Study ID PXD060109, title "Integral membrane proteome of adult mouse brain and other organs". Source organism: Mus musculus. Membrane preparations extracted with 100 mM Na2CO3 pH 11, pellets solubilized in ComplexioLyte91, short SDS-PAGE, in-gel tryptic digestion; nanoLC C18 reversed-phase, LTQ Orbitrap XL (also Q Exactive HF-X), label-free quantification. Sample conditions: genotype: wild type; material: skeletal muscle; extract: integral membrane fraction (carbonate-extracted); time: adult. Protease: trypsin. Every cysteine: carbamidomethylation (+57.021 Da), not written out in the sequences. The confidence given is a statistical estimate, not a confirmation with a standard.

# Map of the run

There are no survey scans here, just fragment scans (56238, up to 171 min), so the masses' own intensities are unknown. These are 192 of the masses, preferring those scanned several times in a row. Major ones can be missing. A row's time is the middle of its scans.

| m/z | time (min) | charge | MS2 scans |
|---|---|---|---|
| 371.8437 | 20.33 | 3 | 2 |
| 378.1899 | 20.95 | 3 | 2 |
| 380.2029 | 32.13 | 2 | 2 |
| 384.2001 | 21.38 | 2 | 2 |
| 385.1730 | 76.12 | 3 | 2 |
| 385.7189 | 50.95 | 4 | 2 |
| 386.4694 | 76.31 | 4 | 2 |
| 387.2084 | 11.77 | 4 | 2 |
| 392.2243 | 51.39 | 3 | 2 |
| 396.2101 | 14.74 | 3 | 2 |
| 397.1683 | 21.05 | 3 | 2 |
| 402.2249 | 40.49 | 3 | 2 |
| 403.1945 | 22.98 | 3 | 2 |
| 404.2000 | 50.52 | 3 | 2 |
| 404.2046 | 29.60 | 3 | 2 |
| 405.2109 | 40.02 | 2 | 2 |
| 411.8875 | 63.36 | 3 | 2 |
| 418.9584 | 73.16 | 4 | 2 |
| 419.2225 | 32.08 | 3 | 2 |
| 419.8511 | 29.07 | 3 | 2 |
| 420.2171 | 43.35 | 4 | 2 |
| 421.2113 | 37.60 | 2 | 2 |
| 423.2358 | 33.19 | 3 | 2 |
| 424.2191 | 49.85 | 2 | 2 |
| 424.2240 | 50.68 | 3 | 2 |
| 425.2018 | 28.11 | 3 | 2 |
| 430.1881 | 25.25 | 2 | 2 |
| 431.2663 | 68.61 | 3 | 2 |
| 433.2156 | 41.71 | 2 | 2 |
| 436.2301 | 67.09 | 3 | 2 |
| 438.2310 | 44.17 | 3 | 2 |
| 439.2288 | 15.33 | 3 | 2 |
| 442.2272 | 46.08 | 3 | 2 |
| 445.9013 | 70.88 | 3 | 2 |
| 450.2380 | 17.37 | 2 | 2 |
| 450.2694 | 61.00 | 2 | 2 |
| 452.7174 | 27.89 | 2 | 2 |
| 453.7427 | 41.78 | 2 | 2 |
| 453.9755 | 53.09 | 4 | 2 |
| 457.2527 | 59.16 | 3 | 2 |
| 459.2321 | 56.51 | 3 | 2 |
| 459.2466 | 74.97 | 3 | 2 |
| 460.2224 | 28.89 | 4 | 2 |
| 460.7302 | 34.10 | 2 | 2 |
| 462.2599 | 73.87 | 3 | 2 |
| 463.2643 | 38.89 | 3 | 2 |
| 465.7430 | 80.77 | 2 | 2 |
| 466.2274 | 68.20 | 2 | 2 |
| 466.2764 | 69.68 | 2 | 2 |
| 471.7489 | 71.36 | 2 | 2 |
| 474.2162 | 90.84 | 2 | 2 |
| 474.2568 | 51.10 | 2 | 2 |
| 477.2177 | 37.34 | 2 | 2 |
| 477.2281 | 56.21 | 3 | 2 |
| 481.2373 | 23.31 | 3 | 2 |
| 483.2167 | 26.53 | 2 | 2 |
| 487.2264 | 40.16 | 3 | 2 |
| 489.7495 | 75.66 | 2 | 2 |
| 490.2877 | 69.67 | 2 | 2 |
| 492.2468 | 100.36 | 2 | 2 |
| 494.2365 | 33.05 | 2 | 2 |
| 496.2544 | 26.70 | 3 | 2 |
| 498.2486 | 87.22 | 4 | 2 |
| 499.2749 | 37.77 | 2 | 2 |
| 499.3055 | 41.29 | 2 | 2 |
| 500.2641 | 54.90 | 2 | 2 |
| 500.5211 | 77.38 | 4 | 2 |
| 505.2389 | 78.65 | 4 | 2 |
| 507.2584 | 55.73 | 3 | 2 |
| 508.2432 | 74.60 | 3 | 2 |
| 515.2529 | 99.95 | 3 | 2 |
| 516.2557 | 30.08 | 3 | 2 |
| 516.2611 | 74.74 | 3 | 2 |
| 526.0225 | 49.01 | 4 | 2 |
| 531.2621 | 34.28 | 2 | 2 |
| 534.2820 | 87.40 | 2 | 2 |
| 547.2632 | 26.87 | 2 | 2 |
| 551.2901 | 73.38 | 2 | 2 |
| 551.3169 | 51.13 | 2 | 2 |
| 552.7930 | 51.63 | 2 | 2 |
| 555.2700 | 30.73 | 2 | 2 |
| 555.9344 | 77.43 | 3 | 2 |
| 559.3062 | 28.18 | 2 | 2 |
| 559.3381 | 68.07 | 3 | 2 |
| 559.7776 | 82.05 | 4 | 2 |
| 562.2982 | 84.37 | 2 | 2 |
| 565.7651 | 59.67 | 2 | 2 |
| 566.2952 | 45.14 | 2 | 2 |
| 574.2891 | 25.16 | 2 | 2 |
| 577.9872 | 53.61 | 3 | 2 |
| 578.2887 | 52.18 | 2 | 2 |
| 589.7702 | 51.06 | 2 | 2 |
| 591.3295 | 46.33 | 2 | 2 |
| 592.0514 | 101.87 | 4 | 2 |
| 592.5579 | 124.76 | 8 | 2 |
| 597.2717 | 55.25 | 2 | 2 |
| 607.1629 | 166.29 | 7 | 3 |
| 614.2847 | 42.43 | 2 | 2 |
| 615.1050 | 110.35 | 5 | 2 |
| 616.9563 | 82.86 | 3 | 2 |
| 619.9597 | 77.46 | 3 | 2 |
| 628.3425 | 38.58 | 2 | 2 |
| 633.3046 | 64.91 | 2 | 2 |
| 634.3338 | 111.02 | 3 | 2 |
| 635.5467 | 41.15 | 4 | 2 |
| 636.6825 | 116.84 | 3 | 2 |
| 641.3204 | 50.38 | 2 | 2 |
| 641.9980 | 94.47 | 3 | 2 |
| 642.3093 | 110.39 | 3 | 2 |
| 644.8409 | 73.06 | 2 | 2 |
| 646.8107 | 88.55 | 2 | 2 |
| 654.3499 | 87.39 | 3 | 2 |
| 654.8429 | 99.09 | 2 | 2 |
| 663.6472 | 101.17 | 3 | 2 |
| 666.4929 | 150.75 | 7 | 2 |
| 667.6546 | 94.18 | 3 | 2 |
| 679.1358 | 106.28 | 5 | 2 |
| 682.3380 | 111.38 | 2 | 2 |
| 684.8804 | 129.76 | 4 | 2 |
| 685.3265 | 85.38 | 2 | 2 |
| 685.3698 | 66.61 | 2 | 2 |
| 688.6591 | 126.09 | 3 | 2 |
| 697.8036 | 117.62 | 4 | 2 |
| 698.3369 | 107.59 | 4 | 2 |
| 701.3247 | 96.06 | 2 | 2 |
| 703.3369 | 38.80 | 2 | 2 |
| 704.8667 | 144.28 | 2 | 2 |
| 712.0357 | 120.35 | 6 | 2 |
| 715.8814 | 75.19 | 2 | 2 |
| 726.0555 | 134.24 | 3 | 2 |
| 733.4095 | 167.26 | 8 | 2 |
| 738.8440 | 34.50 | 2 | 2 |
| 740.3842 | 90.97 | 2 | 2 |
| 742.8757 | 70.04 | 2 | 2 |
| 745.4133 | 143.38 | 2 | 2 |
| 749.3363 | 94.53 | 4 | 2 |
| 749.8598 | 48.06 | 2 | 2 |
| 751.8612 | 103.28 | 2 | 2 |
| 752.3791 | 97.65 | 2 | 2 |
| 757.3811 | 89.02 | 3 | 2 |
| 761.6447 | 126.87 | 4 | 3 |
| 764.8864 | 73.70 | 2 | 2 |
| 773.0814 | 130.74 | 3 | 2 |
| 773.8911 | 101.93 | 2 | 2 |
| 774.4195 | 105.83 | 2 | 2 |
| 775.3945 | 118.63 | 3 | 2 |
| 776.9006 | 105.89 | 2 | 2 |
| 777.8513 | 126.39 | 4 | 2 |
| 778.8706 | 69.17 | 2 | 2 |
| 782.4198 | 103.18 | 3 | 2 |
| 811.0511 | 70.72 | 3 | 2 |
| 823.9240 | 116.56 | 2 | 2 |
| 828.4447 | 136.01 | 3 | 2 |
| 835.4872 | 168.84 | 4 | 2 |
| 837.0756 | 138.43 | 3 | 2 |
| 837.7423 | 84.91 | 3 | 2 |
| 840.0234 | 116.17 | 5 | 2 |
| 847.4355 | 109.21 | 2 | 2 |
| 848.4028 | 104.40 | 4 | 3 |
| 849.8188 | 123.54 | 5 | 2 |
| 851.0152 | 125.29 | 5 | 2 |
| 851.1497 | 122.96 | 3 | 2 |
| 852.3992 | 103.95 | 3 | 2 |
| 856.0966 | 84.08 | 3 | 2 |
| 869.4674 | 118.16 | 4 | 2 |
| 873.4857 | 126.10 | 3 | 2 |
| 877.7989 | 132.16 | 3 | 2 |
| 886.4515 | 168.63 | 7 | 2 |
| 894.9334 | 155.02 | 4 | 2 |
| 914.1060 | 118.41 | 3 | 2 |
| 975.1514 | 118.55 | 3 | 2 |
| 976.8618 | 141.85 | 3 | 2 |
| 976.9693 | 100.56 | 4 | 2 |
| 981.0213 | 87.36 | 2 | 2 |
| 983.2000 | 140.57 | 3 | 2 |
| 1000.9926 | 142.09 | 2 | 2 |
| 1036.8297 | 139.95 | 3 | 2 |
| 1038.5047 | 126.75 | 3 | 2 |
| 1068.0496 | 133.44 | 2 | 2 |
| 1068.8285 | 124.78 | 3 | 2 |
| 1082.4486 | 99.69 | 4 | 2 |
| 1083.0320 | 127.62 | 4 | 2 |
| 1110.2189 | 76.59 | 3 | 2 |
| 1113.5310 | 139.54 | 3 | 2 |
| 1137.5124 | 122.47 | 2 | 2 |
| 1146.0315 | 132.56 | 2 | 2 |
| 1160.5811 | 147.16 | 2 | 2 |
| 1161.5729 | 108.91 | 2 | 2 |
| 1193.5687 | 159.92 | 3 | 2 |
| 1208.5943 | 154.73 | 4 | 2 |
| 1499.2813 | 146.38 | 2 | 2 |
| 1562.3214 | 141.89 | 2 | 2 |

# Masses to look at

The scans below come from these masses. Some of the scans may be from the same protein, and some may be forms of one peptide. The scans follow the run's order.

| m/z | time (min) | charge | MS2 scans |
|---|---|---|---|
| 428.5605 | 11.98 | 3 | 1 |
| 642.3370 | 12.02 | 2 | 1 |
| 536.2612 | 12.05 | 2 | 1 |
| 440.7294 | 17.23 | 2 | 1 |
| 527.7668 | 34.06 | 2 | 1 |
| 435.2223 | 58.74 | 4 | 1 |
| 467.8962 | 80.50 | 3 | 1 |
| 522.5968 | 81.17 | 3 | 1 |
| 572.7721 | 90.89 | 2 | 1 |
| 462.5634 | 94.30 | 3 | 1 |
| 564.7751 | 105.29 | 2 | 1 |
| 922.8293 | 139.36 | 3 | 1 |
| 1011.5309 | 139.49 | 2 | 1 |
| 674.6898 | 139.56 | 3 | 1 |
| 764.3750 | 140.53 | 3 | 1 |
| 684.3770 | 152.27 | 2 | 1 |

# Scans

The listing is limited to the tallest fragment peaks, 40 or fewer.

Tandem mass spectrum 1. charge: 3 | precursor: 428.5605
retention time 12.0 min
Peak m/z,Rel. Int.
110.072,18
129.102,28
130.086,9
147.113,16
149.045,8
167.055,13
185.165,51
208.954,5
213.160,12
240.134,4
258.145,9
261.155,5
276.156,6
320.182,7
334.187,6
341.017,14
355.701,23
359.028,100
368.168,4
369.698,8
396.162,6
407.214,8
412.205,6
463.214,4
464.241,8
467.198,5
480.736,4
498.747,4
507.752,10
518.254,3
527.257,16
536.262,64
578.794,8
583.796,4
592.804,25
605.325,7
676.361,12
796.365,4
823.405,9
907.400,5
Labelled peaks:
y1 +K 147.11
y2 +E 276.16
y5 +SNK 605.33
y6 +A 676.36
y7++ +H 407.21
y10++ +SGG 507.75
y11++ +G 536.26
y12++ +L 592.80
b2 +VL 213.16
y1-H2O 129.10
y1-NH3 130.09
y2-H2O 258.15
y10-H2O++ 498.75
y11-H2O++ 527.26
y12-H2O++ 583.80
a2 185.17
imm H 110.07
Candidates, best first:
1. VLGSGGHASNKEK (prob. 0.99)

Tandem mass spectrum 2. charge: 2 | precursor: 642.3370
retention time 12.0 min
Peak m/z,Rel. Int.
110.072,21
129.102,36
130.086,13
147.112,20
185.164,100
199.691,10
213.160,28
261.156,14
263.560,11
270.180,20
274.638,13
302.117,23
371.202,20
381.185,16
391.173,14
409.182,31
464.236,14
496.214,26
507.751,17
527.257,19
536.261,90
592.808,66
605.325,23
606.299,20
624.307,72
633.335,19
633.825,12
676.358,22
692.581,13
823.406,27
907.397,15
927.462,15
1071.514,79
The same neutral mass as scan 1, at another charge and at about the same time. Recurring here: that scan's b2, y1, y5, y6, y10++, y11++ and y12++.
Labelled peaks:
y1 +K 147.11
y5 605.33
y6 +A 676.36
y9 +GGH 927.46
y9++ 464.24
y10++ +S 507.75
y11 +G 1071.51
y11++ 536.26
y12++ +L 592.81
b2 +VL 213.16
b3 +G 270.18
y1-H2O 129.10
y1-NH3 130.09
y11-H2O++ 527.26
a2 185.16
precursor-H2O++ 633.34
precursor-NH3++ 633.83
imm H 110.07
Candidates, best first:
1. VLGSGGHASNKEK (prob. 0.99)

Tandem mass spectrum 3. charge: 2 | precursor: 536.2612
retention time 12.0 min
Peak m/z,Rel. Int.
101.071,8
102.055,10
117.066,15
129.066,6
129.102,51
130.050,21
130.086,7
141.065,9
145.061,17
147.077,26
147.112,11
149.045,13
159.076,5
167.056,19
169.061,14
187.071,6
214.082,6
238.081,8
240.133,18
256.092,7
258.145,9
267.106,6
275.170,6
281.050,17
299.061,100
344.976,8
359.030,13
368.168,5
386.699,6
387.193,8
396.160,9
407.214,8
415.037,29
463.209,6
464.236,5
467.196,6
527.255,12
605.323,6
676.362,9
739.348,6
Relative to scan 2, the neutral mass is about 212.15 Da lighter. The peaks in common include scan 2's y1, y5, y6 and y9++.
Labelled peaks:
y1 +K 147.11
y5 605.32
y6 +A 676.36
y7++ +H 407.21
y9++ +GG 464.24
b2 +GS 145.06
b5 +GGH 396.16
b6 +A 467.20
b10++ 463.21
y1-H2O 129.10
y1-NH3 130.09
y2-H2O 258.15
a2 117.07
a5 368.17
precursor-H2O++ 527.26
imm E 102.06
Candidates, best first:
1. GSGGHASNKEK (prob. 0.99)

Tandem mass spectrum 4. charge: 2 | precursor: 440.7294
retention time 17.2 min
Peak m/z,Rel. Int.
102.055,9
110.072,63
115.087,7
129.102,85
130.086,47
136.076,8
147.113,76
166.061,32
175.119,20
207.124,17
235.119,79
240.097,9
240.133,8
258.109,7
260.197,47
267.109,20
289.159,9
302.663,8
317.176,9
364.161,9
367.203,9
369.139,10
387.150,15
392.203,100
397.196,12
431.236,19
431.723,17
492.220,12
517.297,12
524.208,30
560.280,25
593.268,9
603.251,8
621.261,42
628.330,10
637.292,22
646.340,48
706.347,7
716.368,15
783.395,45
Labelled peaks:
y1 +K 147.11
y2 +I 260.20
y4 +QE 517.30
y5 +E 646.34
y6 +H 783.40
y6++ 392.20
b2 +PH 235.12
b3 +E 364.16
b4 +Q 492.22
b5 +E 621.26
y1-H2O 129.10
y1-NH3 130.09
y5-H2O 628.33
b5-H2O 603.25
a2 207.12
a5 593.27
precursor-H2O++ 431.72
int. EQ-H2O 240.10
int. EQ 258.11
int. HE 267.11
int. EQE-H2O 369.14
int. EQE 387.15
int. HEQE 524.21
imm E 102.06
imm H 110.07
Candidates, best first:
1. PHEQEIK (prob. 0.99)

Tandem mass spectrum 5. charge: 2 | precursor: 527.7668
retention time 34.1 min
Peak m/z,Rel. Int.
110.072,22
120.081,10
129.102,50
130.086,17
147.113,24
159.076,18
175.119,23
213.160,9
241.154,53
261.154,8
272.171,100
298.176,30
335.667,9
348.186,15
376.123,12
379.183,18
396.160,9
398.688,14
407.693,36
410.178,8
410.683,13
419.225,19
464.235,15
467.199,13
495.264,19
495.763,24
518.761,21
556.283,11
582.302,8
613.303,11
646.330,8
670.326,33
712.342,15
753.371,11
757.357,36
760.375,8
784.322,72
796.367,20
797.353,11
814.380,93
Labelled peaks:
y1 +K 147.11
y2 +N 261.15
y3 +S 348.19
y4 +A 419.23
y5 +H 556.28
y6 +G 613.30
y7 +G 670.33
y7++ 335.67
y8 +S 757.36
y8++ 379.18
y9 +G 814.38
y9++ 407.69
y10++ +L 464.24
b2 +(+27.99)-VL 241.15
b3 +G 298.18
y1-H2O 129.10
y1-NH3 130.09
y9-H2O 796.37
y9-NH3 797.35
y9-H2O++ 398.69
a2 213.16
precursor-H2O++ 518.76
int. AS 159.08
int. HASN 410.18
imm H 110.07
Candidates, best first:
1. (+27.99)-VLGSGGHASNK (prob. 0.85)

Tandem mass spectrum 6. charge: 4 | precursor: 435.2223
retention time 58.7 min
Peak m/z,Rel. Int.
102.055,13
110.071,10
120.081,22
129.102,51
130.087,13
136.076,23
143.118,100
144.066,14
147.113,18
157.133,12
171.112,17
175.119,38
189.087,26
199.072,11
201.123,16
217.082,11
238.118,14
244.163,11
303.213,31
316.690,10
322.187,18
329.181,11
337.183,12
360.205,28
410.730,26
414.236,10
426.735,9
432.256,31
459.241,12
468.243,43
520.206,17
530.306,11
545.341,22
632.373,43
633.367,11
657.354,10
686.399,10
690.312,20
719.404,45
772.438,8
Labelled peaks:
y1 +R 175.12
y2 +K 303.21
y3 +E 432.26
y4 +I 545.34
y5 +S 632.37
y5++ 316.69
y6 +S 719.40
y6++ 360.21
y7++ +T 410.73
y8++ +D 468.24
b2 +GL 171.11
b4 +KD 414.24
b6 +M(+15.99)E 690.31
y8-H2O++ 459.24
a2 143.12
int. TS 189.09
int. DT-H2O 199.07
int. SI 201.12
int. DT 217.08
int. KDM(+15.99)E 520.21
imm E 102.06
Candidates, best first:
1. GLKDM(+15.99)ELDTSSIEKR (prob. 0.99)

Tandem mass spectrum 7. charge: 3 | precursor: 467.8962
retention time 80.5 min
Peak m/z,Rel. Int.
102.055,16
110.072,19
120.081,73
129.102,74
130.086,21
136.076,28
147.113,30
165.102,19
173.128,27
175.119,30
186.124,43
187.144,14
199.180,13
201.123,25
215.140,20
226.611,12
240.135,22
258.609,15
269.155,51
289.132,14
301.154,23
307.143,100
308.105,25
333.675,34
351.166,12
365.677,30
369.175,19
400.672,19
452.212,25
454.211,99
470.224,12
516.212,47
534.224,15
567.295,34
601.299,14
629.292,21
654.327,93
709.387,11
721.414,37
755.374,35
Labelled peaks:
y1 +K 147.11
y2 +C 307.14
y3 +F 454.21
y4 +L 567.30
y5 +S 654.33
y6 +T 755.37
b4 534.22
y1-H2O 129.10
y1-NH3 130.09
y2-H2O 289.13
b2-H2O 240.14
b3-H2O 369.18
b4-CH4SO 470.22
b4-H2O 516.21
b4-H2O++ 258.61
b5-H2O 629.29
b6-H2O++ 365.68
a1 102.06
int. SL-CO 173.13
int. IT-CO 187.14
int. SL 201.12
int. IT 215.14
int. FC 308.11
imm F 120.08
Candidates, best first:
1. EKEM(+15.99)ITSLFCK (prob. 0.99)

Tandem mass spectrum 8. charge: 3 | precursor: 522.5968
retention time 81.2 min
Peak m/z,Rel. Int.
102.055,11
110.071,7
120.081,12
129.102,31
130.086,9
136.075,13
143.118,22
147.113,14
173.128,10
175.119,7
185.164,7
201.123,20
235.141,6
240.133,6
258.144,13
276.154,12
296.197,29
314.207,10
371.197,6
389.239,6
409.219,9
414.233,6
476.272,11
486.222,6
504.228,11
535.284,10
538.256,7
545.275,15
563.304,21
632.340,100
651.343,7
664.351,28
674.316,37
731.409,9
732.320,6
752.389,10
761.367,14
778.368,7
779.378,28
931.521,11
Labelled peaks:
y1 +K 147.11
y2 +E 276.15
y3 +I 389.24
y4 +S 476.27
y5 +S 563.30
y6 +T 664.35
y7 +D 779.38
b4 414.23
b5 +M 545.28
b6 +E 674.32
y1-H2O 129.10
y1-NH3 130.09
y2-H2O 258.14
y7-H2O 761.37
a2 143.12
imm E 102.06
Candidates, best first:
1. GLKDMELDTSSIEK (prob. 0.99)
Another precursor seems to contribute: ISLVPPYQK [z=2] - b2 201.12, b3 314.21, y4 535.28, y5 632.34, y6 731.41, y8 931.52

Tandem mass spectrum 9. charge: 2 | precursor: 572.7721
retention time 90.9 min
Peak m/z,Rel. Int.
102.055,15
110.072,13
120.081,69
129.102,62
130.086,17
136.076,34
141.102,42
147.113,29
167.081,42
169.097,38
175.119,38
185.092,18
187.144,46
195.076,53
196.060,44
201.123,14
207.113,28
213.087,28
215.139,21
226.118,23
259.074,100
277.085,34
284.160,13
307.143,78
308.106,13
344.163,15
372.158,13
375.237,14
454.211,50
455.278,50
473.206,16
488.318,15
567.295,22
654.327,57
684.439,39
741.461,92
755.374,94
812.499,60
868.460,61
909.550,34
Relative to scan 7, the neutral mass is about 257.14 Da lighter. Shared peaks include that scan's y1, y2, y3, y4, y5 and y6. Moved by the same mass: that scan's b4 to 277.09 (b2 here).
Labelled peaks:
y1 +K 147.11
y2 +C 307.14
y3 +F 454.21
y4 +L 567.30
y5 +S 654.33
y6 +T 755.37
y7 +I 868.46
b2 +EM(+15.99) 277.09
y1-H2O 129.10
y1-NH3 130.09
b2-CH4SO 213.09
b2-H2O 259.07
b3-H2O 372.16
b4-H2O 473.21
a1 102.06
int. IT-CO 187.14
int. SL 201.12
int. IT 215.14
int. FC 308.11
imm F 120.08
Candidates, best first:
1. EM(+15.99)ITSLFCK (prob. 0.99)

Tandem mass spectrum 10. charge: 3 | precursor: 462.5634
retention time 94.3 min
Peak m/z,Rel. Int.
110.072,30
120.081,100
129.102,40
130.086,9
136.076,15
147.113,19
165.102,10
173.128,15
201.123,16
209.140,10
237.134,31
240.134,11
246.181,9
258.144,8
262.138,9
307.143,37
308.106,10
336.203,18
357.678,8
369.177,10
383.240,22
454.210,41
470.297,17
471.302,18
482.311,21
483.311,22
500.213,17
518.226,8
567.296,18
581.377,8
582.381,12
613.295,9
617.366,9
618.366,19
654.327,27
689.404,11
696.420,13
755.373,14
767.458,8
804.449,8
Against scan 7, the neutral mass is about 16.00 Da lighter. The peaks in common include scan 7's y1, y2, y3, y4, y5 and y6. Shifted by that mass: that scan's b4 to 518.23.
Labelled peaks:
y1 +K 147.11
y2 +C 307.14
y3 +F 454.21
y4 +L 567.30
y5 +S 654.33
y6 +T 755.37
b2 +EK 258.14
b4 +EM 518.23
y1-H2O 129.10
y1-NH3 130.09
b2-H2O 240.13
b3-H2O 369.18
b4-H2O 500.21
b5-H2O 613.30
b6-H2O++ 357.68
int. SL-CO 173.13
int. SL 201.12
int. FC 308.11
imm F 120.08
Candidates, best first:
1. EKEMITSLFCK (prob. 0.99)
Another precursor seems to contribute: KLDLFANVVHVK [z=3] - y2 246.18, y3 383.24, b4 470.30, y4 482.31, y5 581.38, b5 617.37

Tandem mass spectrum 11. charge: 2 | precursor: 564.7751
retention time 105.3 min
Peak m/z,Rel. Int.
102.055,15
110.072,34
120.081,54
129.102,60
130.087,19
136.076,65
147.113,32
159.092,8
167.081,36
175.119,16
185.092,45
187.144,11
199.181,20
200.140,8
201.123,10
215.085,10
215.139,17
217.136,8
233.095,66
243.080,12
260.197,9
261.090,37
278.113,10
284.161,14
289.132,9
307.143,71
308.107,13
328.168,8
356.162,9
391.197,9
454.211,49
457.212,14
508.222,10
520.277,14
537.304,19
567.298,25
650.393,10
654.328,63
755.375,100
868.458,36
Against scan 9, this peptide measures about 15.99 Da lighter. Recurring here: scan 9's y1, y2, y3, y4, y5, y6 and y7. Moved by the same mass: that scan's b2 to 261.09.
Labelled peaks:
y1 +K 147.11
y2 +C 307.14
y3 +F 454.21
y4 +L 567.30
y5 +S 654.33
y6 +T 755.38
y7 +I 868.46
b2 +EM 261.09
y1-H2O 129.10
y1-NH3 130.09
y2-H2O 289.13
b2-H2O 243.08
b3-H2O 356.16
b4-H2O 457.21
a1 102.06
a2 233.10
int. IT-CO 187.14
int. SL 201.12
int. IT 215.14
int. FC 308.11
int. SLFC 508.22
imm F 120.08
Candidates, best first:
1. EMITSLFCK (prob. 0.99)

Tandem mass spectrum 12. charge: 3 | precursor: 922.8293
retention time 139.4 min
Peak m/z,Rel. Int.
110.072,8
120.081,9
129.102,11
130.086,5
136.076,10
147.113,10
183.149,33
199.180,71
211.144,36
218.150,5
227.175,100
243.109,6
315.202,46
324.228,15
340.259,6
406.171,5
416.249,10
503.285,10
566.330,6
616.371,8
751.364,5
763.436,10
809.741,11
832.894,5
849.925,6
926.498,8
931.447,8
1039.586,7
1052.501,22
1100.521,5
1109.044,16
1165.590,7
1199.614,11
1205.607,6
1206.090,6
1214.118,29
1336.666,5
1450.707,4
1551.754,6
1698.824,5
Labelled peaks:
y1 +K 147.11
y2 +A 218.15
y3 +P 315.20
y4 +T 416.25
y5 +S 503.29
y6 +L 616.37
y7 +F 763.44
y8 +Y 926.50
y9 +L 1039.59
y10 +C 1199.61
y11 +H 1336.67
y12 +N 1450.71
y13 +T 1551.75
y14 +F 1698.82
y14++ 849.93
y15++ +Y 931.45
y17++ +NQ 1052.50
y18++ +I 1109.04
y19++ +L 1165.59
y20++ +P 1214.12
y20+++ 809.74
b2 +IL 227.18
b3 +L 340.26
y1-H2O 129.10
y1-NH3 130.09
y18-NH3++ 1100.52
y20-NH3++ 1205.61
a2 199.18
int. LP-CO 183.15
int. LP 211.14
int. NQ 243.11
int. LLP 324.23
int. NQY 406.17
int. PLINQ 566.33
imm H 110.07
imm F 120.08
imm Y 136.08
Candidates, best first:
1. ILLPLINQYFTNHCLYFLSTPAK (prob. 0.99)

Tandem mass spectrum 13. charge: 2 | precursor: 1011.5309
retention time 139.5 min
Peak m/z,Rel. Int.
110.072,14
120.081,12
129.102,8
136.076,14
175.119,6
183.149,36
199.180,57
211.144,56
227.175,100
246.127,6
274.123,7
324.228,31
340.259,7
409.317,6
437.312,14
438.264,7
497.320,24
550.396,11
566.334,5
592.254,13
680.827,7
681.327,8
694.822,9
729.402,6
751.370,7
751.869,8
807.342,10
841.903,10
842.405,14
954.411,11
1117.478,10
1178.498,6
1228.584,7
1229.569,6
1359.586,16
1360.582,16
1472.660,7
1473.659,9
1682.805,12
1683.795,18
Against scan 12, this peptide measures about 744.42 Da lighter. The peaks in common include that scan's b2 and b3. Shifted by that mass, divided by the ion's charge: scan 12's y11 to 592.25 (y4 here), y13 to 807.34 (y6 here), y14 to 954.41 (y7 here), y20++ to 841.90 (y13++ here).
Labelled peaks:
y4 592.25
y6 +TN 807.34
y7 +F 954.41
y8 +Y 1117.48
y10 +NQ 1359.59
y11 +I 1472.66
y13 +PL 1682.81
y13++ 841.90
b2 +IL 227.18
b3 +L 340.26
b4 +P 437.31
b5 +L 550.40
a2 199.18
a4 409.32
int. LP-CO 183.15
int. LP 211.14
int. CL-CO 246.13
int. CL 274.12
int. LLP 324.23
imm H 110.07
imm F 120.08
imm Y 136.08
y13++ isotope 842.41
y10 isotope 1360.58
y11 isotope 1473.66
y13 isotope 1683.80
Candidates, best first:
1. ILLPLINQYFTNHCLY (prob. 0.99)

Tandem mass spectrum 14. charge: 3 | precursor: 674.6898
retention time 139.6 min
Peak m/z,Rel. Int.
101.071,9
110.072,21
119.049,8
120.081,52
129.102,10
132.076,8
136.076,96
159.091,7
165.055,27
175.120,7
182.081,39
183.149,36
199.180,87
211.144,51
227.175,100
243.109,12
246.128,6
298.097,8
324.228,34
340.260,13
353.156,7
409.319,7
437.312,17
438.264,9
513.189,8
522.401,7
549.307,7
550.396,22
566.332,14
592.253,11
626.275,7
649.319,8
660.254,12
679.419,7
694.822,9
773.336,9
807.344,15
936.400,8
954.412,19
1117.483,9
The same neutral mass as scan 13, at another charge and at about the same time. Recurring here: that scan's b2, b3, b4, b5, y4, y6, y7 and y8.
Labelled peaks:
y1 +Y 182.08
y4 +HCL 592.25
y6 +TN 807.34
y7 +F 954.41
y8 +Y 1117.48
b2 +IL 227.18
b3 +L 340.26
b4 +P 437.31
b5 +L 550.40
y7-H2O 936.40
a2 199.18
a4 409.32
a5 522.40
int. LP-CO 183.15
int. LP 211.14
int. NQ 243.11
int. HC 298.10
int. LLP 324.23
int. TNH 353.16
int. TNHC 513.19
int. PLINQ 566.33
imm Q 101.07
imm H 110.07
imm F 120.08
imm Y 136.08
Candidates, best first:
1. ILLPLINQYFTNHCLY (prob. 0.99)

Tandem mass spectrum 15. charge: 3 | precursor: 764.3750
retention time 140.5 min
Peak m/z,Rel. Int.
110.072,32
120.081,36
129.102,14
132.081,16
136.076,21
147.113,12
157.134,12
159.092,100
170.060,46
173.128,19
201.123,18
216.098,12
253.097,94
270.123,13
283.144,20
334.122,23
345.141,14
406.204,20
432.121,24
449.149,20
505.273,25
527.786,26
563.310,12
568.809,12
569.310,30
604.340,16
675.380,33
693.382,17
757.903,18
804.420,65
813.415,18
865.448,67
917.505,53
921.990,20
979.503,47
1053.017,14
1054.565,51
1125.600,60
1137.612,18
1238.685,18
Labelled peaks:
y4 406.20
y5 +V 505.27
y6 +V 604.34
y7 +A 675.38
y8 +E 804.42
y9 +L 917.51
y10 +H 1054.57
y10++ 527.79
y11 +A 1125.60
y11++ 563.31
y12 +I 1238.69
y13++ +F 693.38
y14++ +E 757.90
y16++ +SQ 865.45
y17++ +I 921.99
y18++ +D 979.50
y19++ +M(+15.99) 1053.02
b2 +WM(+15.99) 334.12
b3 +D 449.15
y15-NH3++ 813.42
b2-CH4SO 270.12
int. IS-CO 173.13
int. IS 201.12
int. SQ 216.10
int. SQE 345.14
imm H 110.07
imm F 120.08
imm W 159.09
Candidates, best first:
1. WM(+15.99)DISQEFIAHLEAVVSSGR (prob. 0.99)

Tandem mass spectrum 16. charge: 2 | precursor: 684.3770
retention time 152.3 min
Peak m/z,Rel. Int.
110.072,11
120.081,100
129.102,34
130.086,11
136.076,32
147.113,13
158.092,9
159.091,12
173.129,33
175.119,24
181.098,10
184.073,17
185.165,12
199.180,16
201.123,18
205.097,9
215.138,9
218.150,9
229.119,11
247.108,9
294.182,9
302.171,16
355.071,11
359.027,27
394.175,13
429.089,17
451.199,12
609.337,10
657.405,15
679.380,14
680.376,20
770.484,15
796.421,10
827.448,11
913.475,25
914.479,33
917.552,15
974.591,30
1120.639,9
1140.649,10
Labelled peaks:
y1 +R 175.12
y5 657.41
y6 +L 770.48
y7 +F 917.55
y8 +G 974.59
b2 +(+27.99)-FA 247.11
b3 +F 394.18
b4 +G 451.20
y1-NH3 158.09
imm F 120.08
Candidates, best first:
1. (+27.99)-FAFGFLQQLLR (prob. 0.85)

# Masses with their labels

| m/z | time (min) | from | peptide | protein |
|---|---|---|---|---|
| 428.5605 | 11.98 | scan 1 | VLGSGGHASNKEK | Ryr1 |
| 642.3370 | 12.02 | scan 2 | VLGSGGHASNKEK | Ryr1 |
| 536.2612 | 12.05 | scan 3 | GSGGHASNKEK | Ryr1 |
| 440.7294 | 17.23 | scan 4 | PHEQEIK | Ryr1 |
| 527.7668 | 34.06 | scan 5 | (+27.99)-VLGSGGHASNK | Ryr1 |
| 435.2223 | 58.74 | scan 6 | GLKDM(+15.99)ELDTSSIEKR | Ryr1 |
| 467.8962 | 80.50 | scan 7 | EKEM(+15.99)ITSLFCK | Ryr1 |
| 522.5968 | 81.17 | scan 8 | GLKDMELDTSSIEK | Ryr1 |
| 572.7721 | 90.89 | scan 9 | EM(+15.99)ITSLFCK | Ryr1 |
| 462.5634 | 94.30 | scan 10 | EKEMITSLFCK | Ryr1 |
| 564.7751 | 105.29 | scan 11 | EMITSLFCK | Ryr1 |
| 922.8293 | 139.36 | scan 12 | ILLPLINQYFTNHCLYFLSTPAK | Ryr1 |
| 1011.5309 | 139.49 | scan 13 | ILLPLINQYFTNHCLY | Ryr1 |
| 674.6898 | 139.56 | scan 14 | ILLPLINQYFTNHCLY | Ryr1 |
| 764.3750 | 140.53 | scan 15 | WM(+15.99)DISQEFIAHLEAVVSSGR | Ryr1 |
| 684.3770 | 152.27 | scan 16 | (+27.99)-FAFGFLQQLLR | Ryr1 |

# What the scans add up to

- Scans 1, 2, 3, 4, 5, 6, 7, 8, 9, 10, 11, 12, 13, 14, 15 and 16: 12 peptides of Ryanodine receptor 1 (Ryr1, E9PZQ0). These scans cover residues 2941-2986, 2991-2997 and 3002-3046 of its 5035 residues.